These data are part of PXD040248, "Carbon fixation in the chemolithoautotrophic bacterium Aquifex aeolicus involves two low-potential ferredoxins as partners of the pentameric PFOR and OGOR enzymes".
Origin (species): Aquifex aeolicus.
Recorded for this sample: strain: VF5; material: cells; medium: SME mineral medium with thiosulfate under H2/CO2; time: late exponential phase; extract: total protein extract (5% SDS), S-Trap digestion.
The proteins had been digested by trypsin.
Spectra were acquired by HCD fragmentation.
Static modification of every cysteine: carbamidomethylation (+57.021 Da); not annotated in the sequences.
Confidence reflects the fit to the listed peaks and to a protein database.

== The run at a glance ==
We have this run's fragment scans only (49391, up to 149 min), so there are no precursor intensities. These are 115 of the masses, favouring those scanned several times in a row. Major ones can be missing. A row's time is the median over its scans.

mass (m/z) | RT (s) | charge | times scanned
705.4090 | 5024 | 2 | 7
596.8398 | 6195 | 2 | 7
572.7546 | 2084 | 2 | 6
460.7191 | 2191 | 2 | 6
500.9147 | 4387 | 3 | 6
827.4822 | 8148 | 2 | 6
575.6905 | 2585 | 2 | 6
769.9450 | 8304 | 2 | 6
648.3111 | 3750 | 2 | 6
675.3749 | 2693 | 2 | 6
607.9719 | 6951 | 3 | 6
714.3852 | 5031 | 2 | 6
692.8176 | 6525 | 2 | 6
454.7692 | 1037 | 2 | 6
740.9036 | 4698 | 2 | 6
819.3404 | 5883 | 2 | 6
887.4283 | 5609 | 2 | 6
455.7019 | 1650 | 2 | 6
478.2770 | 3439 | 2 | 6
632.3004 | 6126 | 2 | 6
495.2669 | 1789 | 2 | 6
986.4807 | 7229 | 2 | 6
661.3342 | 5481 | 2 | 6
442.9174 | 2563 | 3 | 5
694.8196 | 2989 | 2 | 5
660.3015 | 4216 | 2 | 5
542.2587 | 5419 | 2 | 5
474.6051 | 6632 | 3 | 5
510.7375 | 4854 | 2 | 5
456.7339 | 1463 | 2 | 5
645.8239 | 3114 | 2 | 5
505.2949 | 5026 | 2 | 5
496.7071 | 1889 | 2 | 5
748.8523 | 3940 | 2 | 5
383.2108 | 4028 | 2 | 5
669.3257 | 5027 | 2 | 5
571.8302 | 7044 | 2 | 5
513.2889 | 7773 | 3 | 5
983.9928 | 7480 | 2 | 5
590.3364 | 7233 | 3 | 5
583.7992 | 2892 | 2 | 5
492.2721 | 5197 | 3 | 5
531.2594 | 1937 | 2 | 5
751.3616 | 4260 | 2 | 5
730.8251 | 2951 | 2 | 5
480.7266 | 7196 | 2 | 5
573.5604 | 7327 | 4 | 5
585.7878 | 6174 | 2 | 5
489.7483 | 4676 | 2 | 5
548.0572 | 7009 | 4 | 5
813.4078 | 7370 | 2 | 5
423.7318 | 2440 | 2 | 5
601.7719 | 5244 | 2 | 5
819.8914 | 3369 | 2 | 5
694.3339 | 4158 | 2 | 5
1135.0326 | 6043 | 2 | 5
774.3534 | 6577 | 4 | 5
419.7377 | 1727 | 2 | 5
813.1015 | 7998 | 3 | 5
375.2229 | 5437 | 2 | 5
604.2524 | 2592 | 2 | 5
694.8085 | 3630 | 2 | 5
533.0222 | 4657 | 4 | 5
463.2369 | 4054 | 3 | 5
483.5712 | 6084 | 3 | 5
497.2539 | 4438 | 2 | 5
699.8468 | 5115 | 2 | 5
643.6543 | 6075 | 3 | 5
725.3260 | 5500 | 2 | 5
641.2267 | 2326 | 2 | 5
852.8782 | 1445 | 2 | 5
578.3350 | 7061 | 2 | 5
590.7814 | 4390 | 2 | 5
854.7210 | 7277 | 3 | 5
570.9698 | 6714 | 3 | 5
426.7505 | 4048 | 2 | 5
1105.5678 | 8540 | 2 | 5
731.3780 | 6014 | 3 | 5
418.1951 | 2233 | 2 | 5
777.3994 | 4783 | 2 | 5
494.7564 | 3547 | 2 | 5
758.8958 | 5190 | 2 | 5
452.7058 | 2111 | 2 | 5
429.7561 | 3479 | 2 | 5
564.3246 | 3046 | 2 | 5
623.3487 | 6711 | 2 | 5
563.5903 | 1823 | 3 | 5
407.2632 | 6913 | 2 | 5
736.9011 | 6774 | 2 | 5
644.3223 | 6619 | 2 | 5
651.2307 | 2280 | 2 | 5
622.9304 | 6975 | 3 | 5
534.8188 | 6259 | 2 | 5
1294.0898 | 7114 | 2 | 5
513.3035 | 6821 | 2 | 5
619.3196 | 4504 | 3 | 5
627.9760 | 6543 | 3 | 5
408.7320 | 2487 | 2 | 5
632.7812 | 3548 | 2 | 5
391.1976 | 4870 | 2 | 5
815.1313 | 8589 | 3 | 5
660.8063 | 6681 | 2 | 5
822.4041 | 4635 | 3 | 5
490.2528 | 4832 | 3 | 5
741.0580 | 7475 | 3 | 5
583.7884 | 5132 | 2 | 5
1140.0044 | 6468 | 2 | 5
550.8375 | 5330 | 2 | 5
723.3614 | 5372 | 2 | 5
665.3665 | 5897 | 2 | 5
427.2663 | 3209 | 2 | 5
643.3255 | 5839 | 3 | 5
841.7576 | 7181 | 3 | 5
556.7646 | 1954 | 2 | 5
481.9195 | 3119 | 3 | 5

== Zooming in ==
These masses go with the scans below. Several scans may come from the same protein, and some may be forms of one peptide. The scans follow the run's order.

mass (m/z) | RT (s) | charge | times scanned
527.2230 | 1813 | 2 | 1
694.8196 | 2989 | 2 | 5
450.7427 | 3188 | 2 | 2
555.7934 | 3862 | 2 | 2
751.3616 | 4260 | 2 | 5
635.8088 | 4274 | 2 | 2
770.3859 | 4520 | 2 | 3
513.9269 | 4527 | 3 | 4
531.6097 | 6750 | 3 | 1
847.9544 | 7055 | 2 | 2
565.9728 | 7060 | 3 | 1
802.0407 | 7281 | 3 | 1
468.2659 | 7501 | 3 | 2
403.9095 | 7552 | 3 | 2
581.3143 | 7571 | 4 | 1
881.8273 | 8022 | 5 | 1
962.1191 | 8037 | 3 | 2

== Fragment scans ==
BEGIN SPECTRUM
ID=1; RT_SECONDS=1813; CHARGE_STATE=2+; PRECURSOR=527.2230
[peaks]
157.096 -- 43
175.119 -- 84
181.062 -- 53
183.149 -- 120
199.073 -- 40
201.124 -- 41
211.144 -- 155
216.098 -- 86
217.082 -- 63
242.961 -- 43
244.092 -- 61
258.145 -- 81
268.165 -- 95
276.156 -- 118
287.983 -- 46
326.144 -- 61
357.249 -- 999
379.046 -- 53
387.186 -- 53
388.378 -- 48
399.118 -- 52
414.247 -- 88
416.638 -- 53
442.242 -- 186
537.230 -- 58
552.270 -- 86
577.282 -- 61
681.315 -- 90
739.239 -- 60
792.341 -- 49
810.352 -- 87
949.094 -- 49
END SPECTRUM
Best candidate: NEEEFEEK (confidence 0.99)
Explained peaks: 276.156 (y2), 681.315 (y5), 810.352 (y6), 216.098 (a2), 552.270 (y4), 258.145 (y2-H2O), 244.092 (b2), 387.186 (y3-H2O), 792.341 (y6-H2O)

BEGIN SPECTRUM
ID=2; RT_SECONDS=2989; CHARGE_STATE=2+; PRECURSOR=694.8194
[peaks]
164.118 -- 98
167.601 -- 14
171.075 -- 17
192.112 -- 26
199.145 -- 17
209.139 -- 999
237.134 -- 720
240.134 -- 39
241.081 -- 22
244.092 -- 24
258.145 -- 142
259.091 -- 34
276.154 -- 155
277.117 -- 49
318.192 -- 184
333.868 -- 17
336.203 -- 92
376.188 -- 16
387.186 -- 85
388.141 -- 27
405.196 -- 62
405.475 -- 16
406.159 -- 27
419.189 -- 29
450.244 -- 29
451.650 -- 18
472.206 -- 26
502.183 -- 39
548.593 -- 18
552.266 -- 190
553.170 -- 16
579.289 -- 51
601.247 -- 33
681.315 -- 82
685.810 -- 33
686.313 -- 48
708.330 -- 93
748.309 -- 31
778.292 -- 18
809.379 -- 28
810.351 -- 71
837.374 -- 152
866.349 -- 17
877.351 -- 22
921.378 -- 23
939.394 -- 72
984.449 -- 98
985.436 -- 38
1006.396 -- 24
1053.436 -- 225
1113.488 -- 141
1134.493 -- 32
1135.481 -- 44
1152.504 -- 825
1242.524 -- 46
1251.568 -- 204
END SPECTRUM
Against scan 1, this peptide measures about 335.19 Da heavier. Shared peaks include that scan's y2, y4, y5 and y6. Shifted by that mass: scan 1's b2 to 579.289 (b5 here).
Best candidate: HVVNEEEFEEK (confidence 0.99)
Explained peaks: 209.139 (a2), 1152.504 (y9), 237.134 (b2), 1053.436 (y8), 1251.568 (y10), 552.266 (y4), 318.192 (b3-H2O), 276.154 (y2), 837.374 (b7), 258.145 (y2-H2O), 1113.488 (b9), 984.449 (b8), 708.330 (b6), 336.203 (b3), 387.186 (y3-H2O), 681.315 (y5), 939.394 (y7), 810.351 (y6), 405.196 (y3), 579.289 (b5), 277.117 (EF internal), 686.313 (prec-NH3 2+), 1242.524 (b10), 1135.481 (y9-NH3), 259.091 (EE internal), 685.810 (prec-H2O 2+), 1134.493 (y9-H2O), 450.244 (b4), 419.189 (b7 2+), 809.379 (a7), 406.159 (EEF internal), 472.206 (VNEE internal), 244.092 (NE internal), 921.378 (y7-H2O), 241.081 (EE-H2O internal), 199.145 (VV internal)

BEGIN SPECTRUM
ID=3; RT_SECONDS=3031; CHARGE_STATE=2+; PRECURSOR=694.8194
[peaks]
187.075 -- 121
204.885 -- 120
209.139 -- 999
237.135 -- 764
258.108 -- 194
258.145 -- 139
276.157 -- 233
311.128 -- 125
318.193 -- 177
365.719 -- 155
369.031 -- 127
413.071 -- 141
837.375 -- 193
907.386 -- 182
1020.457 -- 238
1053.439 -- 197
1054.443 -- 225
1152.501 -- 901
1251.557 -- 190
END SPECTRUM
The same precursor as scan 2. Shared peaks include scan 2's b2, b7, y2, y8, y9 and y10.
Best candidate: HVVNEEEFEEK (confidence 0.99)
Explained peaks: 209.139 (a2), 1152.501 (y9), 237.135 (b2), 276.157 (y2), 1054.443 (y8 iso1), 1053.439 (y8), 837.375 (b7), 1251.557 (y10), 318.193 (b3-H2O), 258.145 (y2-H2O)

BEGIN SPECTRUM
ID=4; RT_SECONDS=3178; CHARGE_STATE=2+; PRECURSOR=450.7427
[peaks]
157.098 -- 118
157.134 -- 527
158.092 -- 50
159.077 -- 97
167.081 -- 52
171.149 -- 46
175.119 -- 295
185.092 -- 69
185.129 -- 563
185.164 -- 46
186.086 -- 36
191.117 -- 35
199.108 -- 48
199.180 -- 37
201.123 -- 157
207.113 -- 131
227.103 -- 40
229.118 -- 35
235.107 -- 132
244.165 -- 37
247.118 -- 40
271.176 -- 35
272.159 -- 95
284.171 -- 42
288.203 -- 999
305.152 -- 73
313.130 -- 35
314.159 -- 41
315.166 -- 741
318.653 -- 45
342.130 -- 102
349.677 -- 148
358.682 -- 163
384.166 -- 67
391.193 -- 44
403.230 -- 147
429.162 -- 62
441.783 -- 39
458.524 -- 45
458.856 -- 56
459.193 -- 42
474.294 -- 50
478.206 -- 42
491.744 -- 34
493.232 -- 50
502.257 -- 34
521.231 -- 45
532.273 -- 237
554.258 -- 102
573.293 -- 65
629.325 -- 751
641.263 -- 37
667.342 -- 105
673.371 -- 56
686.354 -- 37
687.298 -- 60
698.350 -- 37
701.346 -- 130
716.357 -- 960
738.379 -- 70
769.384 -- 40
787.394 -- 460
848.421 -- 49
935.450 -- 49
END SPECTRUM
Best candidate: LASPEDIR (confidence 0.99)
Explained peaks: 288.203 (y2), 716.357 (y6), 629.325 (y5), 315.166 (y5 2+), 185.129 (b2), 157.134 (a2), 787.394 (y7), 175.119 (y1), 532.273 (y4), 358.682 (y6 2+), 201.123 (DI-CO internal), 349.677 (y6-H2O 2+), 403.230 (y3), 157.098 (SP-CO internal), 342.130 (PED internal), 159.077 (AS internal), 272.159 (b3), 185.092 (SP internal), 429.162 (SPED internal), 167.081 (SP-H2O internal), 158.092 (y1-NH3), 199.108 (PE-CO internal), 769.384 (y7-H2O), 227.103 (PE internal), 244.165 (a3), 698.350 (y6-H2O), 271.176 (y2-NH3), 229.118 (DI internal)

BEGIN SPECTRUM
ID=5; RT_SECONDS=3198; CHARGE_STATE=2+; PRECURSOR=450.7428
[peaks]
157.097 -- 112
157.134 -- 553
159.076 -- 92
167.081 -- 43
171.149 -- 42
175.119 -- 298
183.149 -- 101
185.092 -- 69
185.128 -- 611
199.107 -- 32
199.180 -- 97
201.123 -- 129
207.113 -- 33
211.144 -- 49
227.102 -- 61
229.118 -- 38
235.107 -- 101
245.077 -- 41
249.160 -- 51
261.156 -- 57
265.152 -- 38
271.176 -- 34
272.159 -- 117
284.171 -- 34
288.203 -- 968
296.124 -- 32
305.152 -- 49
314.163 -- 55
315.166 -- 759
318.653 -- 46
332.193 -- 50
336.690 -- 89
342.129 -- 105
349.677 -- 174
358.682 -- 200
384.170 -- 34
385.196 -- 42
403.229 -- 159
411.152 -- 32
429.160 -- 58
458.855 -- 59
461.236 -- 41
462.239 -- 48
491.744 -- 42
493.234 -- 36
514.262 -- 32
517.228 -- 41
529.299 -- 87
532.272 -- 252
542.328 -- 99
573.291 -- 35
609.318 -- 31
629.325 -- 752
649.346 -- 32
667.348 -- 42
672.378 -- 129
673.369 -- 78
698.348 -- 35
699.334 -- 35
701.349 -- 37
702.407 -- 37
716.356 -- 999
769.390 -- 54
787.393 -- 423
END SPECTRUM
Same precursor as scan 4 and at about the same time. Shared peaks include scan 4's y2, y3, y4, y5, y5 2+, y6, y6 2+ and y7.
Best candidate: LASPEDIR (confidence 0.99)
Explained peaks: 716.356 (y6), 288.203 (y2), 315.166 (y5 2+), 629.325 (y5), 185.128 (b2), 157.134 (a2), 787.393 (y7), 175.119 (y1), 532.272 (y4), 358.682 (y6 2+), 349.677 (y6-H2O 2+), 403.229 (y3), 201.123 (DI-CO internal), 272.159 (b3), 157.097 (SP-CO internal), 342.129 (PED internal), 159.076 (AS internal), 185.092 (SP internal), 227.102 (PE internal), 429.160 (SPED internal), 769.390 (y7-H2O), 167.081 (SP-H2O internal), 385.196 (y7-H2O 2+), 245.077 (ED internal), 229.118 (DI internal), 699.334 (y6-NH3), 698.348 (y6-H2O), 271.176 (y2-NH3), 514.262 (y4-H2O), 199.107 (PE-CO internal)

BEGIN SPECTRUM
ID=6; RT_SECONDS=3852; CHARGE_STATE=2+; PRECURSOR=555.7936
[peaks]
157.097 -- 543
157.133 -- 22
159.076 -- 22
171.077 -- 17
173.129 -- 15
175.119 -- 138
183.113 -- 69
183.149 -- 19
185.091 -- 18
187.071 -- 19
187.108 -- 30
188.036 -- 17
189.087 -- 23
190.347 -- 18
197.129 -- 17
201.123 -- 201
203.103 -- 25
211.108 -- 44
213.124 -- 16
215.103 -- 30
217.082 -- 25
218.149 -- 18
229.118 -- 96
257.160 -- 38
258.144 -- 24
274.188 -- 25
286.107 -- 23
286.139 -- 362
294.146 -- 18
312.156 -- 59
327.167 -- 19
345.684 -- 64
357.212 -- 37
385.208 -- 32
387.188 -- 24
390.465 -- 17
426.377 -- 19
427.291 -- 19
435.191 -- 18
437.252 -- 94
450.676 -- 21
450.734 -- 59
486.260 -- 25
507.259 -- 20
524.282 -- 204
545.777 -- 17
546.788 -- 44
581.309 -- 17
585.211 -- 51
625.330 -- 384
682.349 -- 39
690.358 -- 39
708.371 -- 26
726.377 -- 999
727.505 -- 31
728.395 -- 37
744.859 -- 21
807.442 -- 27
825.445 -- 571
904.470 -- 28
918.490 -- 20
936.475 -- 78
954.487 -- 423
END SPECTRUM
Best candidate: GVEVTTSYVR (confidence 0.99)
Explained peaks: 726.377 (y6), 825.445 (y7), 157.097 (b2), 954.487 (y8), 625.330 (y5), 286.139 (b3), 524.282 (y4), 201.123 (VT internal), 175.119 (y1), 229.118 (VE internal), 437.252 (y3), 936.475 (b9), 183.113 (VT-H2O internal), 211.108 (VE-H2O internal), 546.788 (prec-H2O 2+), 257.160 (y2-NH3), 357.212 (a4), 385.208 (b4), 807.442 (y7-H2O), 708.371 (y6-H2O), 486.260 (b5), 274.188 (y2), 203.103 (TT internal), 258.144 (a3), 189.087 (TS internal), 507.259 (y4-NH3), 185.091 (TT-H2O internal), 171.077 (TS-H2O internal), 173.129 (VT-CO internal)

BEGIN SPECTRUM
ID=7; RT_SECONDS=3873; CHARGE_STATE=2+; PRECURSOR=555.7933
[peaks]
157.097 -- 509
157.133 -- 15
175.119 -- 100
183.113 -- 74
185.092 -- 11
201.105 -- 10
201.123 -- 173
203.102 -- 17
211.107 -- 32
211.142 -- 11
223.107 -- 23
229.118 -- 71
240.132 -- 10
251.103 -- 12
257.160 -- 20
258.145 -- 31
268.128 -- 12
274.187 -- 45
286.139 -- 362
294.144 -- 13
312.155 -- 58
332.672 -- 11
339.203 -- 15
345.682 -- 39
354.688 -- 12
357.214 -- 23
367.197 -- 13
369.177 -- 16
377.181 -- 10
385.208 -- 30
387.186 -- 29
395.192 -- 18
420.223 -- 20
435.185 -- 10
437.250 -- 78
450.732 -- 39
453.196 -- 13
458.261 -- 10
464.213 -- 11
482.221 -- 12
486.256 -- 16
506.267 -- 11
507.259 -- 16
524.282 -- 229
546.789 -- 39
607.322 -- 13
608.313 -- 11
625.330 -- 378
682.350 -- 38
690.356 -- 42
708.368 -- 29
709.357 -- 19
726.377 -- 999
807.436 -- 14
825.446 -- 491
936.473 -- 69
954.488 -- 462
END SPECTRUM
Same precursor as scan 6 and at about the same time. Recurring here: that scan's y1, y2, y3, y4, y5, y6, y7 and y8.
Best candidate: GVEVTTSYVR (confidence 0.99)
Explained peaks: 726.377 (y6), 157.097 (b2), 825.446 (y7), 954.488 (y8), 625.330 (y5), 286.139 (b3), 524.282 (y4), 201.123 (VT internal), 175.119 (y1), 437.250 (y3), 183.113 (VT-H2O internal), 229.118 (VE internal), 936.473 (b9), 274.187 (y2), 546.789 (prec-H2O 2+), 211.107 (VE-H2O internal), 258.145 (a3), 385.208 (b4), 708.368 (y6-H2O), 223.107 (SY-CO internal), 357.214 (a4), 257.160 (y2-NH3), 420.223 (y3-NH3), 709.357 (y6-NH3), 203.102 (TT internal), 486.256 (b5), 507.259 (y4-NH3), 807.436 (y7-H2O), 607.322 (y5-H2O), 367.197 (b4-H2O), 453.196 (TTSY internal), 354.688 (y6-H2O 2+), 251.103 (SY internal), 268.128 (b3-H2O), 506.267 (y4-H2O), 185.092 (TT-H2O internal), 458.261 (a5)

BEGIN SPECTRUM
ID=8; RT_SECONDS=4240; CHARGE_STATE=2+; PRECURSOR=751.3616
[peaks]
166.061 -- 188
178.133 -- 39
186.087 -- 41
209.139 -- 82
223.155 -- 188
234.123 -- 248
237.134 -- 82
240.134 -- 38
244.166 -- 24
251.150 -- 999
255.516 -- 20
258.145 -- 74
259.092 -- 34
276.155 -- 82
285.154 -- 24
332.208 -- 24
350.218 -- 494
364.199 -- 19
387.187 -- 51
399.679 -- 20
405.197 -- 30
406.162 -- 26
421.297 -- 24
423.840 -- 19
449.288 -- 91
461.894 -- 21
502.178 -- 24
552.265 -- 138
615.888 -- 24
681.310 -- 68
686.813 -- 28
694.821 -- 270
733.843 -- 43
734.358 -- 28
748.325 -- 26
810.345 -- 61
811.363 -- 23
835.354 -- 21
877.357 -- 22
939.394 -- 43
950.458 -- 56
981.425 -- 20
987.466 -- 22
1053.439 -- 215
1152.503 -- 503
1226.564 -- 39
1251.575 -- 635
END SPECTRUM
Relative to scan 2, this peptide measures about 113.08 Da heavier. Recurring here: that scan's y3, y4, y5, y6, y7, y8, y9 and y10. Shifted by that mass: that scan's b2 to 350.218 (b3 here), b3 to 449.288 (b4 here), b7 to 950.458 (b8 here), b9 to 1226.564 (b10 here).
Best candidate: LHVVNEEEFEEK (confidence 0.99)
Explained peaks: 251.150 (b2), 1251.575 (y10), 1152.503 (y9), 350.218 (b3), 694.821 (y11 2+), 1053.439 (y8), 223.155 (a2), 552.265 (y4), 449.288 (b4), 237.134 (HV internal), 276.155 (y2), 209.139 (HV-CO internal), 258.145 (y2-H2O), 681.310 (y5), 810.345 (y6), 950.458 (b8), 387.187 (y3-H2O), 939.394 (y7), 1226.564 (b10), 259.092 (EE internal), 405.197 (y3), 406.162 (EEF internal), 502.178 (NEEE internal), 332.208 (b3-H2O)

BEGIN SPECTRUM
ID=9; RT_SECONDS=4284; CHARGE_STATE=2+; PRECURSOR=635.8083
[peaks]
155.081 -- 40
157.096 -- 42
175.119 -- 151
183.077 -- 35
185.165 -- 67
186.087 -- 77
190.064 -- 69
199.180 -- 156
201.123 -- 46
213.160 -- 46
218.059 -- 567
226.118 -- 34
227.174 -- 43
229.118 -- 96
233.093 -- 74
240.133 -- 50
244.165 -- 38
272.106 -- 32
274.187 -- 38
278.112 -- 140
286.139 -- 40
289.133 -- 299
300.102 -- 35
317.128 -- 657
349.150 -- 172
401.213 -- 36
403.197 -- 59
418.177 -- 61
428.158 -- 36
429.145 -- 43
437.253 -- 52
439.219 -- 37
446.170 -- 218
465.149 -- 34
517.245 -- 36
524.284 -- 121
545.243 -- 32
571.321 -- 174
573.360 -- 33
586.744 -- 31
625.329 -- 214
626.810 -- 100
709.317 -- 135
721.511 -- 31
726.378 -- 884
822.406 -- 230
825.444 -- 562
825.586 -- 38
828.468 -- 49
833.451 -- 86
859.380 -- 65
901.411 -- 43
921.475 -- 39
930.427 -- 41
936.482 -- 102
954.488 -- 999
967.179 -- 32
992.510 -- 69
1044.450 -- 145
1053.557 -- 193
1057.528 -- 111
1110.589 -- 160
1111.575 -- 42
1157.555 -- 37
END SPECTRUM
Compared with scan 6, this peptide measures about 160.03 Da heavier. Shared peaks include that scan's y1, y2, y3, y4, y5, y6, y7 and y8. Shifted by that mass: that scan's b2 to 317.128 (b3 here), b3 to 446.170 (b4 here), b4 to 545.243 (b5 here).
Best candidate: CGVEVTTSYVR (confidence 0.99)
Explained peaks: 954.488 (y8), 726.378 (y6), 317.128 (b3), 218.059 (b2), 825.444 (y7), 289.133 (a3), 446.170 (b4), 625.329 (y5), 1053.557 (y9), 175.119 (y1), 524.284 (y4), 936.482 (y8-H2O), 229.118 (VE internal), 190.064 (a2), 418.177 (a4), 437.253 (y3), 201.123 (VT internal), 157.096 (GV internal), 286.139 (GVE internal), 274.187 (y2), 517.245 (a5), 428.158 (b4-H2O), 545.243 (b5)

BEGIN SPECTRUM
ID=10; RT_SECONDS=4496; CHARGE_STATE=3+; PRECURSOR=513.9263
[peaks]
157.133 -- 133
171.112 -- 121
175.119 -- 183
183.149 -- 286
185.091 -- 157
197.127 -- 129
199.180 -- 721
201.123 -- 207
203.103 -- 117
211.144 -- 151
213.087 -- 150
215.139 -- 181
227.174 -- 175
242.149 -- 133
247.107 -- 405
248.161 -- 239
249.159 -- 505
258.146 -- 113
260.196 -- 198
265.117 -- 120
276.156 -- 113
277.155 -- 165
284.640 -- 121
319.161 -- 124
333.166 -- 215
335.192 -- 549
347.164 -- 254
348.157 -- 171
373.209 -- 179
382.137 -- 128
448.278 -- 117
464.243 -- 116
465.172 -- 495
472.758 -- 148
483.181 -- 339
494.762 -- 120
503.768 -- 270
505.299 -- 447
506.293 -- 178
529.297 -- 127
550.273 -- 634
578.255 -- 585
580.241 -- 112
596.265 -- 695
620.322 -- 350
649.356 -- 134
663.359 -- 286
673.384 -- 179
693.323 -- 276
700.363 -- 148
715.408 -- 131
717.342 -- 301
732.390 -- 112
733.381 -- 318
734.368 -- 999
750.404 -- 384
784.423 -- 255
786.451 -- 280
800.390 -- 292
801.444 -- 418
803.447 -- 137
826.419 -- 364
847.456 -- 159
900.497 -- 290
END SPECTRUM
Best candidate: DEHTIPLNDGISTK (confidence 0.99)
Explained peaks: 734.368 (y7), 596.265 (b5), 578.255 (b5-H2O), 335.192 (y3), 465.172 (b4-H2O), 505.299 (y5), 620.322 (y6), 483.181 (b4), 717.342 (y7-NH3), 693.323 (b6), 347.164 (b6 2+), 248.161 (y2), 847.456 (y8), 472.758 (y9 2+), 382.137 (b3), 529.297 (y10 2+), 448.278 (y4), 464.243 (y9-NH3 2+), 258.146 (GIS internal)

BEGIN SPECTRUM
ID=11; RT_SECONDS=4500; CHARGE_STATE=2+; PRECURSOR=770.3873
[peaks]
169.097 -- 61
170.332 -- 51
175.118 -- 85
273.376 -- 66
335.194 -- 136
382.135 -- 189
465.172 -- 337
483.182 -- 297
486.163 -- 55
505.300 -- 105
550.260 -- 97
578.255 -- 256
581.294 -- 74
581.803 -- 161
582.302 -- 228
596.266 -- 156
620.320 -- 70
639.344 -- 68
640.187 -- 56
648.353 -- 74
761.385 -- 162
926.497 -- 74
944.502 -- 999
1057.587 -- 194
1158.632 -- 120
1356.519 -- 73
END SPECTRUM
The same neutral mass as scan 10, at another charge and at about the same time. Shared peaks include scan 10's b3, b4, b5, y3, y5 and y6.
Best candidate: DEHTIPLNDGISTK (confidence 0.99)
Explained peaks: 944.502 (y9), 465.172 (b4-H2O), 483.182 (b4), 578.255 (b5-H2O), 1057.587 (y10), 382.135 (b3), 761.385 (prec-H2O 2+), 596.266 (b5), 335.194 (y3), 1158.632 (y11), 505.300 (y5), 648.353 (y12 2+), 926.497 (y9-H2O), 620.320 (y6), 639.344 (y12-H2O 2+)

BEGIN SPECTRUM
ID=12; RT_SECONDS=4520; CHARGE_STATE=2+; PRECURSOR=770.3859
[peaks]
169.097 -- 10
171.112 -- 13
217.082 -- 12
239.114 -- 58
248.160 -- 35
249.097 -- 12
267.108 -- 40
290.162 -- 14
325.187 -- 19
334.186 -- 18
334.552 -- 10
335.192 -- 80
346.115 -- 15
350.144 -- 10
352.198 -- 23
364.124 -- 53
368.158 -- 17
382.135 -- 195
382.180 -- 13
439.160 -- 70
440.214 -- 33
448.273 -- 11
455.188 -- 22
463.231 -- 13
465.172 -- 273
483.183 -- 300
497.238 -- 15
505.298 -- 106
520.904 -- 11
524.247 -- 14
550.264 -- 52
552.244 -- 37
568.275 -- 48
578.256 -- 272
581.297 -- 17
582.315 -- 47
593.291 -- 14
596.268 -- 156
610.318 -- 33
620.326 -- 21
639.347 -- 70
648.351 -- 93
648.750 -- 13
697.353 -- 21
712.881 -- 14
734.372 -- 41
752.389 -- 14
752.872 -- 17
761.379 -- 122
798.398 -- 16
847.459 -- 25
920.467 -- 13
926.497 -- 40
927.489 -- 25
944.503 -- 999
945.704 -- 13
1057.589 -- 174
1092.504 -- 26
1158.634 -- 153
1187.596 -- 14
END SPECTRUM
The same neutral mass as scan 10, at another charge and at about the same time. Shared peaks include that scan's b5, y2, y3, y4, y5, y6, y7 and y8.
Best candidate: DEHTIPLNDGISTK (confidence 0.99)
Explained peaks: 944.503 (y9), 483.183 (b4), 465.172 (b4-H2O), 578.256 (b5-H2O), 382.135 (b3), 1057.589 (y10), 596.268 (b5), 1158.634 (y11), 761.379 (prec-H2O 2+), 505.298 (y5), 648.351 (y12 2+), 335.192 (y3), 639.347 (y12-H2O 2+), 239.114 (HT internal), 364.124 (b3-H2O), 568.275 (a5), 734.372 (y7), 267.108 (EH internal), 926.497 (y9-H2O), 248.160 (y2), 610.318 (PLNDGI internal), 440.214 (PLND internal), 1092.504 (b10), 927.489 (y9-NH3), 847.459 (y8), 352.198 (HTI internal), 455.188 (a4), 620.326 (y6), 325.187 (PLN internal), 334.186 (HTI-H2O internal), 368.158 (EHT internal), 497.238 (PLNDG internal), 712.881 (y13 2+), 171.112 (GI internal), 249.097 (EH-H2O internal), 217.082 (a2), 448.273 (y4), 350.144 (EHT-H2O internal)

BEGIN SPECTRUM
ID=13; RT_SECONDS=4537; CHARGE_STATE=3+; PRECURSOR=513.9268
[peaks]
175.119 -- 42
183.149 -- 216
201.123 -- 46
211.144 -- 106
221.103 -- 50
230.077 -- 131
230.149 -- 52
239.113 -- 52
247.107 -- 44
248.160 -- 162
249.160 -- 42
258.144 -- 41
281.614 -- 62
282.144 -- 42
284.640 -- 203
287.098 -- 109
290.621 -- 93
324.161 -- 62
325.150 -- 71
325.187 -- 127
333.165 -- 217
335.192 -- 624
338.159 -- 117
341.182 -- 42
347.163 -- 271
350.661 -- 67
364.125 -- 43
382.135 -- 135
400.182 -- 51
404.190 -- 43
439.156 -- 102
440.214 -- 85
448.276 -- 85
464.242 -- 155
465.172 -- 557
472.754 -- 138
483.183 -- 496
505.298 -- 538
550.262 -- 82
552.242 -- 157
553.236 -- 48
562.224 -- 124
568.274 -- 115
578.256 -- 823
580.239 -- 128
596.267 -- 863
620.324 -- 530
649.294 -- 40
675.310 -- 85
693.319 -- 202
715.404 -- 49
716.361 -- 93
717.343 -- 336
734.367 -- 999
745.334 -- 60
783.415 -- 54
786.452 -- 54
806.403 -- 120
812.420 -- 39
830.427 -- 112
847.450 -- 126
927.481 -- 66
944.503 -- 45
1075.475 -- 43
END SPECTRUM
Same neutral mass as scan 12, in a different charge state and at about the same time. Shared peaks include that scan's y2, y3, y4, y5, y6, y7, y8 and y9.
Best candidate: DEHTIPLNDGISTK (confidence 0.99)
Explained peaks: 734.367 (y7), 596.267 (b5), 578.256 (b5-H2O), 335.192 (y3), 465.172 (b4-H2O), 505.298 (y5), 620.324 (y6), 483.183 (b4), 717.343 (y7-NH3), 347.163 (b6 2+), 183.149 (IP-CO internal), 693.319 (b6), 248.160 (y2), 464.242 (y9-NH3 2+), 472.754 (y9 2+), 382.135 (b3), 230.077 (ND internal), 325.187 (PLN internal), 847.450 (y8), 806.403 (b7), 338.159 (b6-H2O 2+), 568.274 (a5), 830.427 (y8-NH3), 287.098 (NDG internal), 211.144 (IP internal), 716.361 (y7-H2O), 448.276 (y4), 675.310 (b6-H2O), 440.214 (PLND internal), 927.481 (y9-NH3), 239.113 (HT internal), 230.149 (y2-H2O), 400.182 (LNDG internal), 221.103 (HT-H2O internal), 201.123 (IS internal), 944.503 (y9), 1075.475 (b10-NH3), 364.125 (b3-H2O), 258.144 (GIS internal)

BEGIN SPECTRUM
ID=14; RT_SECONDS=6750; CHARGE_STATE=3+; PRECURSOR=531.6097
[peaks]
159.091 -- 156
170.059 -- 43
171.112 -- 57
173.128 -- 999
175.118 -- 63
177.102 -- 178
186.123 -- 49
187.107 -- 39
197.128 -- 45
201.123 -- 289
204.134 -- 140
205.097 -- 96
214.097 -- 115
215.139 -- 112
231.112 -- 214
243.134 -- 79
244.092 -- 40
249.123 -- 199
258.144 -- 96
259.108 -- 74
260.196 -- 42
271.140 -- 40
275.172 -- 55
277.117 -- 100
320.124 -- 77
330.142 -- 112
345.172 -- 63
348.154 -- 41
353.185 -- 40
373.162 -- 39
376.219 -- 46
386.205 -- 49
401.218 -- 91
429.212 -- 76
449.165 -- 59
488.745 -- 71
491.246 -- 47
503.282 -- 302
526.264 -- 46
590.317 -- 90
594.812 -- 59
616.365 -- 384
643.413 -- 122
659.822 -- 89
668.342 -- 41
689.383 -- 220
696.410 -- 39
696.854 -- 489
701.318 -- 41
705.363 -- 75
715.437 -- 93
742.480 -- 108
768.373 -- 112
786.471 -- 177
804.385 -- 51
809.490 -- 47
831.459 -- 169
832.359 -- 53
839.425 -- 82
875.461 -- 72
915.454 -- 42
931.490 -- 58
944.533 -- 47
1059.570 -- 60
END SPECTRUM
Best candidate: SIGFEDLGKEIEQK (confidence 0.99)
Explained peaks: 173.128 (a2), 696.854 (y12 2+), 201.123 (b2), 831.459 (y7), 258.144 (b3), 659.822 (b12 2+), 1059.570 (y9), 449.165 (GFED internal), 594.812 (y10 2+), 275.172 (y2), 386.205 (y3-H2O), 944.533 (y8), 668.342 (y11 2+)

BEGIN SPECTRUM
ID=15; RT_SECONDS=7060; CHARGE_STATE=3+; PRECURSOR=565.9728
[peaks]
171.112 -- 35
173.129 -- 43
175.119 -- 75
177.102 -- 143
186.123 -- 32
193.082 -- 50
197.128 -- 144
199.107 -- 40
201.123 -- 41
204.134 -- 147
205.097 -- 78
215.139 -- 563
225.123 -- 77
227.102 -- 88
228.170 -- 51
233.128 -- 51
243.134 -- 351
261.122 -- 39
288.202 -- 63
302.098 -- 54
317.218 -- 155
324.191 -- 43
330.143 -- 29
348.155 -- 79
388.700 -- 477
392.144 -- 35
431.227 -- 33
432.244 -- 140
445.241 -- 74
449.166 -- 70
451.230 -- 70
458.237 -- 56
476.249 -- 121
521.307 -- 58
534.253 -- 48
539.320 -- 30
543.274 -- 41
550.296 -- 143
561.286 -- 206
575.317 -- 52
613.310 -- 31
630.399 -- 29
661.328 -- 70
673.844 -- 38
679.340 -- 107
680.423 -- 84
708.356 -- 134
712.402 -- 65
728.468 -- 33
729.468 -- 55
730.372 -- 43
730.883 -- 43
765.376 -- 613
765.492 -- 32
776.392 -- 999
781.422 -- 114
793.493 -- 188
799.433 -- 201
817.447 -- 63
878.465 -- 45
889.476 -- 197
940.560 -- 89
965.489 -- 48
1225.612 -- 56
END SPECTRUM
Best candidate: EIVKPYSIGFEDLGK with an M+1 precursor (confidence 0.99)
Explained peaks: 765.376 (y7), 215.139 (a2), 243.134 (b2), 561.286 (y5), 799.433 (b7-H2O), 317.218 (y3), 204.134 (y2), 177.102 (GF-CO internal), 432.244 (y4), 708.356 (y6), 476.249 (KPYS internal), 348.155 (PYS internal), 205.097 (GF internal), 225.123 (b2-H2O), 449.166 (GFED internal), 712.402 (b6-H2O), 817.447 (b7), 1225.612 (y11), 228.170 (VK internal), 233.128 (PY-CO internal), 965.489 (y9), 878.465 (y8), 324.191 (b3-H2O), 173.129 (SI-CO internal), 543.274 (y5-H2O), 201.123 (SI internal), 261.122 (PY internal), 171.112 (IG internal), 392.144 (FED internal), 186.123 (y2-H2O), 613.310 (y11 2+), 330.143 (PYS-H2O internal)

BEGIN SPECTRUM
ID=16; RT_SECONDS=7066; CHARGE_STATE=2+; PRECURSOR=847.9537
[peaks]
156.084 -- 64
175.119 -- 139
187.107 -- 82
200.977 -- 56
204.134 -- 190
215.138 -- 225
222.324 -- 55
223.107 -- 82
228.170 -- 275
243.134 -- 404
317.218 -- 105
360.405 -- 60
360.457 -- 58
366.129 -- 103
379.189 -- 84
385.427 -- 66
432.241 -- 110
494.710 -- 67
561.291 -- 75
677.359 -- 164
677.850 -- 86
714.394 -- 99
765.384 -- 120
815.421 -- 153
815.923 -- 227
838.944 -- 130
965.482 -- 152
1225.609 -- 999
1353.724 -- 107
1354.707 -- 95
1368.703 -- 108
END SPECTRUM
Best candidate: EIVKPYSIGFEDLGK (confidence 0.99)
Explained peaks: 1225.609 (y11), 243.134 (b2), 228.170 (VK internal), 215.138 (a2), 204.134 (y2), 677.359 (y12 2+), 965.482 (y9), 838.944 (prec-H2O 2+), 765.384 (y7), 432.241 (y4), 1353.724 (y12), 317.218 (y3), 187.107 (y2-NH3), 561.291 (y5)

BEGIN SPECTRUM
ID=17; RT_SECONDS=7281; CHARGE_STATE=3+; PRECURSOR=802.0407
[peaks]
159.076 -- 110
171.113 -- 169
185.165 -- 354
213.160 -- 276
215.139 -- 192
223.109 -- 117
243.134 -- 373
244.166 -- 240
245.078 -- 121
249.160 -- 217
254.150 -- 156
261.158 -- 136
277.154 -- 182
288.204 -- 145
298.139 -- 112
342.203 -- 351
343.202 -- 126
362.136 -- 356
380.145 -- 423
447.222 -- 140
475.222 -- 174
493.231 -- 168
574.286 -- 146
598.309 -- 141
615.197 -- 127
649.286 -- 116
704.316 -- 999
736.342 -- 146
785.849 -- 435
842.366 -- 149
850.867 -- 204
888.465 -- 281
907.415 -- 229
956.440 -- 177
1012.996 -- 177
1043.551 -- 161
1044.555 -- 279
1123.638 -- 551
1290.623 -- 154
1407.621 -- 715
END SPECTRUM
Best candidate: ESYLVIEYPNEEEEEKFEK (confidence 0.60) or anything else (confidence 0.40)
Explained peaks: 704.316 (y11 2+), 1407.621 (y11), 785.849 (y12 2+), 380.145 (b3), 362.136 (b3-H2O), 342.203 (VIE internal), 1012.996 (y16 2+), 956.440 (y15 2+), 475.222 (b4-H2O), 493.231 (b4), 574.286 (b5-H2O)

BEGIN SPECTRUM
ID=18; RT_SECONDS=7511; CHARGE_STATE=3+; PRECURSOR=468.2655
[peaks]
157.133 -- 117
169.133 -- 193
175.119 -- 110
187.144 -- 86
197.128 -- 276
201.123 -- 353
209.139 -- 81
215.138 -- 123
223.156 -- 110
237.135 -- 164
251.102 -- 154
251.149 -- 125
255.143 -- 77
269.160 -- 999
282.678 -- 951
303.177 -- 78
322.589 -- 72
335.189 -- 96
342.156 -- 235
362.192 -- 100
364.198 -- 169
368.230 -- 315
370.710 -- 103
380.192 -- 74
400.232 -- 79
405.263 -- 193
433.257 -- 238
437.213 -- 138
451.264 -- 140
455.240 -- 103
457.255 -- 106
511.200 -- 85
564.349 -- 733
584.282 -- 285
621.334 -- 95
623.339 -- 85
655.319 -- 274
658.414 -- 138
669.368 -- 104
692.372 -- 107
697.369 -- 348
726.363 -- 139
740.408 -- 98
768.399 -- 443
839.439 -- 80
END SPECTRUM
Best candidate: FGHIELAAPVVHI (confidence 0.99)
Explained peaks: 269.160 (y2), 282.678 (y5 2+), 564.349 (y5), 768.399 (b7), 697.369 (b6), 368.230 (y3), 584.282 (b5), 197.128 (PV internal), 433.257 (PVVH internal), 342.156 (b3), 169.133 (PV-CO internal), 237.135 (VH internal), 437.213 (GHIE internal), 251.149 (y2-H2O), 669.368 (a6), 455.240 (b4), 740.408 (a7), 209.139 (VH-CO internal), 839.439 (b8), 380.192 (HIE internal)

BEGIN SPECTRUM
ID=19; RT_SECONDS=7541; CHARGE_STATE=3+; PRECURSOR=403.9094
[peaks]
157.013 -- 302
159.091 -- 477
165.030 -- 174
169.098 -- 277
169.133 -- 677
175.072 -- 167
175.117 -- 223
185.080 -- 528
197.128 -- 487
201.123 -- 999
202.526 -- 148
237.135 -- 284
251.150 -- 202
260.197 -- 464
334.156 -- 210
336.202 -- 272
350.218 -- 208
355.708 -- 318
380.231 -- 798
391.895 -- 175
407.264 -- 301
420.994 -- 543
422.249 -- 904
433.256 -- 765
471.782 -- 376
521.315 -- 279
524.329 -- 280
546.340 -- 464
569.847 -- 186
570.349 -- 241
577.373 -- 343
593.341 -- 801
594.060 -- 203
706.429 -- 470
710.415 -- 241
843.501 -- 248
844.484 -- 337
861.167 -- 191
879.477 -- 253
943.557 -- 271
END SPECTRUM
Best candidate: APVVHIWFLK (confidence 0.99)
Explained peaks: 422.249 (y6 2+), 593.341 (y4), 380.231 (y9 3+), 433.256 (PVVH internal), 159.091 (imm(W)), 706.429 (y5), 260.197 (y2), 546.340 (PVVHI internal), 471.782 (y7 2+), 407.264 (y3), 521.315 (y8 2+), 169.098 (b2), 336.202 (VVH internal), 843.501 (y6), 570.349 (y9 2+ iso1), 350.218 (VHI internal), 569.847 (y9 2+)

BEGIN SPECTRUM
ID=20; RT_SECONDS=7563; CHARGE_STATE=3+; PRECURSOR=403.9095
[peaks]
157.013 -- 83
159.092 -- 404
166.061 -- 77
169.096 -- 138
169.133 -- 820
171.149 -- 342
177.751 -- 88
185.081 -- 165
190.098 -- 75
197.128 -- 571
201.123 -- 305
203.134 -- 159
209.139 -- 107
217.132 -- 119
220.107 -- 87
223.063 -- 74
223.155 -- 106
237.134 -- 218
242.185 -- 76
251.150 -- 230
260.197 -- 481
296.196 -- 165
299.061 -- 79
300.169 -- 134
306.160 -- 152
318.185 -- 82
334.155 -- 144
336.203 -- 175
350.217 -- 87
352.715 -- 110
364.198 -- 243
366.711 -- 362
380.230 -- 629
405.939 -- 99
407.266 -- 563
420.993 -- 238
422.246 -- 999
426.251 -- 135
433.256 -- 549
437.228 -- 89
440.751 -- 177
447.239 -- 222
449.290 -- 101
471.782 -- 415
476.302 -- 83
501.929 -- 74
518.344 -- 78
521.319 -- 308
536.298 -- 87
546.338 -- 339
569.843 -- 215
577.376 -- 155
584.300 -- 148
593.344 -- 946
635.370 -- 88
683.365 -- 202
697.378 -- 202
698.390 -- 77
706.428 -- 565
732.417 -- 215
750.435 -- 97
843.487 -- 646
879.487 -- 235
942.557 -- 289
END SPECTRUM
Same precursor as scan 19 and at about the same time. Recurring here: that scan's y4, y5, y6, y6 2+, y7 2+, y8 2+, y9 2+ and y9 3+.
Best candidate: APVVHIWFLK (confidence 0.99)
Explained peaks: 422.246 (y6 2+), 593.344 (y4), 843.487 (y6), 380.230 (y9 3+), 706.428 (y5), 407.266 (y3), 433.256 (PVVH internal), 260.197 (y2), 471.782 (y7 2+), 159.092 (imm(W)), 546.338 (PVVHI internal), 521.319 (y8 2+), 942.557 (y7), 447.239 (IWF internal), 569.843 (y9 2+), 732.417 (PVVHIW internal), 336.203 (VVH internal), 296.196 (PVV internal), 584.300 (HIWF internal), 169.096 (b2), 449.290 (VVHI internal), 437.228 (HIW internal), 536.298 (VHIW internal), 350.217 (VHI internal), 242.185 (y2-H2O)

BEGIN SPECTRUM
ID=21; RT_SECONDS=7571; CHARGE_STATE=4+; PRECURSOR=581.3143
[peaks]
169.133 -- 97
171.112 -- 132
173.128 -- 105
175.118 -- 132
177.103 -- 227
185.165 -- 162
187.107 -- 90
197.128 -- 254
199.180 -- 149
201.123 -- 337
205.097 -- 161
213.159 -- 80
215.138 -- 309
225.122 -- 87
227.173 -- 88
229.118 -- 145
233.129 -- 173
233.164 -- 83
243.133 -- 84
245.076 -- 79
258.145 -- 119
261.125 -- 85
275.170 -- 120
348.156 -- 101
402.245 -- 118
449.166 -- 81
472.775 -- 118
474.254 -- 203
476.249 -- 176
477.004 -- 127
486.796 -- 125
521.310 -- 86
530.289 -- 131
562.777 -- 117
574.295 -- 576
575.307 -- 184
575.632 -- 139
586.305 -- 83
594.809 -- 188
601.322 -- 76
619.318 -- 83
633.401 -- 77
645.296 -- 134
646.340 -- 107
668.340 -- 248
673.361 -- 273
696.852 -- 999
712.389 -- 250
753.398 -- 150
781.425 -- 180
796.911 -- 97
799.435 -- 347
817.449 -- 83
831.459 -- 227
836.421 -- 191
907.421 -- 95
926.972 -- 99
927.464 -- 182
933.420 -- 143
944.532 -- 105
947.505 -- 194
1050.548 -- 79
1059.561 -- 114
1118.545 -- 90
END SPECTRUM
Against scan 16, this peptide measures about 627.34 Da heavier. Recurring here: scan 16's b2. Shifted by that mass: scan 16's y2 to 831.459 (y7 here), y3 to 944.532 (y8 here), y4 to 1059.561 (y9 here).
Best candidate: EIVKPYSIGFEDLGKEIEQK (confidence 0.90)
Explained peaks: 696.852 (y12 2+), 799.435 (b7-H2O), 215.138 (a2), 712.389 (b6-H2O), 668.340 (y11 2+), 831.459 (y7), 594.809 (y10 2+), 476.249 (KPYS internal), 753.398 (y13 2+), 530.289 (y9 2+), 275.170 (y2), 258.145 (y2-NH3), 472.775 (y8 2+), 1059.561 (y9), 646.340 (y5), 944.532 (y8), 348.156 (PYS internal), 926.972 (y16 2+), 796.911 (y14 2+), 225.122 (b2-H2O), 243.133 (b2), 817.449 (b7), 586.305 (y10-NH3 2+), 449.166 (GFED internal)

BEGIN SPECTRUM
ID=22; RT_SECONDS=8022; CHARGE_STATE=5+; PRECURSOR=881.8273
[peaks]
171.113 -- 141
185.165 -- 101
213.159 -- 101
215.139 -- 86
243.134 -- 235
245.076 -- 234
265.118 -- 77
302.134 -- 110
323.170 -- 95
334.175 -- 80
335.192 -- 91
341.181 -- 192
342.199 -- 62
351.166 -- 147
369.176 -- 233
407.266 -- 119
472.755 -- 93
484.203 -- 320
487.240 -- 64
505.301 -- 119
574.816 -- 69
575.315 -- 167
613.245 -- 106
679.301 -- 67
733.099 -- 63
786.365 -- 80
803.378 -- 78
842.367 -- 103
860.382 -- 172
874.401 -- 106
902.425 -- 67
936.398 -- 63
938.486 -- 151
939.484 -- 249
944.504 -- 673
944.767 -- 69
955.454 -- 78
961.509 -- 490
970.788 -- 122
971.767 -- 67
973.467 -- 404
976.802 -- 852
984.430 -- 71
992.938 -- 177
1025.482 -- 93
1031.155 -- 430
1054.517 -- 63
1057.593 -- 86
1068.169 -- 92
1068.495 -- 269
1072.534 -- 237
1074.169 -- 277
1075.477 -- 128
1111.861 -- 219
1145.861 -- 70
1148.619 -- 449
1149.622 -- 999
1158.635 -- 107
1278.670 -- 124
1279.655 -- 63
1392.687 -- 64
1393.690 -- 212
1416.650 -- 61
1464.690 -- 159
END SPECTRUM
Against scan 11, the neutral mass is about 2865.34 Da heavier. Shared peaks include that scan's y3, y5, y9, y10 and y11.
Best candidate: VAYFESYLVIEYPNEEEEEKFEKDEHTIPLNDGISTK (confidence 0.90)
Explained peaks: 976.802 (y25 3+), 944.504 (y9), 1031.155 (y26 3+), 973.467 (b8), 1074.169 (y27 3+), 1072.534 (b9), 1111.861 (y28 3+), 860.382 (b7), 1464.690 (y25 2+), 171.113 (b2), 1278.670 (y12-NH3), 505.301 (y5), 1158.635 (y11), 842.367 (b7-H2O), 472.755 (y9 2+), 335.192 (y3), 1057.593 (y10), 334.175 (b3), 955.454 (b8-H2O), 1054.517 (b9-H2O)

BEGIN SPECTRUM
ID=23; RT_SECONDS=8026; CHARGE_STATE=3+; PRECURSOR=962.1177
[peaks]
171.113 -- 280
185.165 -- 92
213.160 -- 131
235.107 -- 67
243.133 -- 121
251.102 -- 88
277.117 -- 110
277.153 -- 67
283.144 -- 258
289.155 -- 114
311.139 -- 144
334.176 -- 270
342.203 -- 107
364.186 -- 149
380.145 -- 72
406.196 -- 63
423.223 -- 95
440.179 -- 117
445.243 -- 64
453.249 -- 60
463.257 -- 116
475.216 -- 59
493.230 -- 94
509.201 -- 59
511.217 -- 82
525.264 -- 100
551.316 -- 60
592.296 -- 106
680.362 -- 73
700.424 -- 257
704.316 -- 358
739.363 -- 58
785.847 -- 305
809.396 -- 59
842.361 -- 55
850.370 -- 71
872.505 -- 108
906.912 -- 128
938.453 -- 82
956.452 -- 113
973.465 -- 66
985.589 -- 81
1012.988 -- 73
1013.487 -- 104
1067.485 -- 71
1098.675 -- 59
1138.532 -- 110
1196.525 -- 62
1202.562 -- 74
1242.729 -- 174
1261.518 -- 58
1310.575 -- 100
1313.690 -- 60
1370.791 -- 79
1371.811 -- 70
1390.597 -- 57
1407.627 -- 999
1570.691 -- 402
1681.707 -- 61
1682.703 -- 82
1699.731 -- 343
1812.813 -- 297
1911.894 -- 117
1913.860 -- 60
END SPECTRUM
Compared with scan 22, the neutral mass is about 1520.77 Da lighter. Shared peaks include that scan's b2, b3 and b8. Moved by the same mass, divided by the ion's charge: that scan's y25 2+ to 704.316 (y11 2+ here).
Best candidate: VAYFESYLVIEYPNEEEEEKFEK (confidence 0.99)
Explained peaks: 1407.627 (y11), 1570.691 (y12), 704.316 (y11 2+), 1699.731 (y13), 785.847 (y12 2+), 1812.813 (y14), 171.113 (b2), 334.176 (b3), 283.144 (YF-CO internal), 364.186 (SYL internal), 311.139 (YF internal), 213.160 (LV internal), 906.912 (y14 2+), 243.133 (IE internal), 1911.894 (y15), 440.179 (YFE internal), 463.257 (SYLV internal), 956.452 (y15 2+), 277.117 (FE internal), 342.203 (VIE internal), 1013.487 (y16 2+ iso1), 1310.575 (y10), 423.223 (y3), 493.230 (ESYL internal), 185.165 (LV-CO internal), 251.102 (SY internal), 511.217 (AYFE internal), 1682.703 (y13-NH3), 938.453 (y7), 1202.562 (y19 2+), 1012.988 (y16 2+), 680.362 (y5), 380.145 (ESY internal), 850.370 (y13 2+), 1067.485 (y8), 277.153 (YL internal), 235.107 (AY internal), 973.465 (b8), 406.196 (y3-NH3), 1196.525 (y9), 1681.707 (y13-H2O), 551.316 (y4), 809.396 (y6), 1390.597 (y11-NH3)

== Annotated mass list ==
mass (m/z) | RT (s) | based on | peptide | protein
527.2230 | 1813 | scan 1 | NEEEFEEK | rpoC
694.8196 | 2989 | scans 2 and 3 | HVVNEEEFEEK | rpoC
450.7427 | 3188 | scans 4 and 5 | LASPEDIR | rpoC
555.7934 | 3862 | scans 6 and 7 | GVEVTTSYVR | rpoC
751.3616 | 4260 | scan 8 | LHVVNEEEFEEK | rpoC
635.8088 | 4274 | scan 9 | CGVEVTTSYVR | rpoC
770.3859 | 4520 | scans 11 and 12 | DEHTIPLNDGISTK | rpoC
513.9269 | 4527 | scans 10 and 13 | DEHTIPLNDGISTK | rpoC
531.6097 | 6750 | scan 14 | SIGFEDLGKEIEQK | rpoC
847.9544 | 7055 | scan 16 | EIVKPYSIGFEDLGK | rpoC
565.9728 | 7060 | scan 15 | EIVKPYSIGFEDLGK with an M+1 precursor | rpoC
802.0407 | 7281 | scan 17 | ESYLVIEYPNEEEEEKFEK (uncertain) | rpoC, if the peptide is right
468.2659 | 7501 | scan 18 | FGHIELAAPVVHI | rpoC
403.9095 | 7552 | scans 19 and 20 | APVVHIWFLK | rpoC
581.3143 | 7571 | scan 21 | EIVKPYSIGFEDLGKEIEQK | rpoC
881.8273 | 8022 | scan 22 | VAYFESYLVIEYPNEEEEEKFEKDEHTIPLNDGISTK | rpoC
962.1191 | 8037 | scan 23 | VAYFESYLVIEYPNEEEEEKFEK | rpoC

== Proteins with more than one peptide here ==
- Scans 1, 2, 3, 4, 5, 6, 7, 8, 9, 10, 11, 12, 13, 14, 15, 16, 18, 19, 20, 21, 22 and 23: 14 peptides of DNA-directed RNA polymerase subunit beta' (rpoC, O67763). These scans cover residues 18-25, 82-92, 96-112, 132-168, 172-183 and 219-238 of its 1574 residues. Scan 17 may belong here too.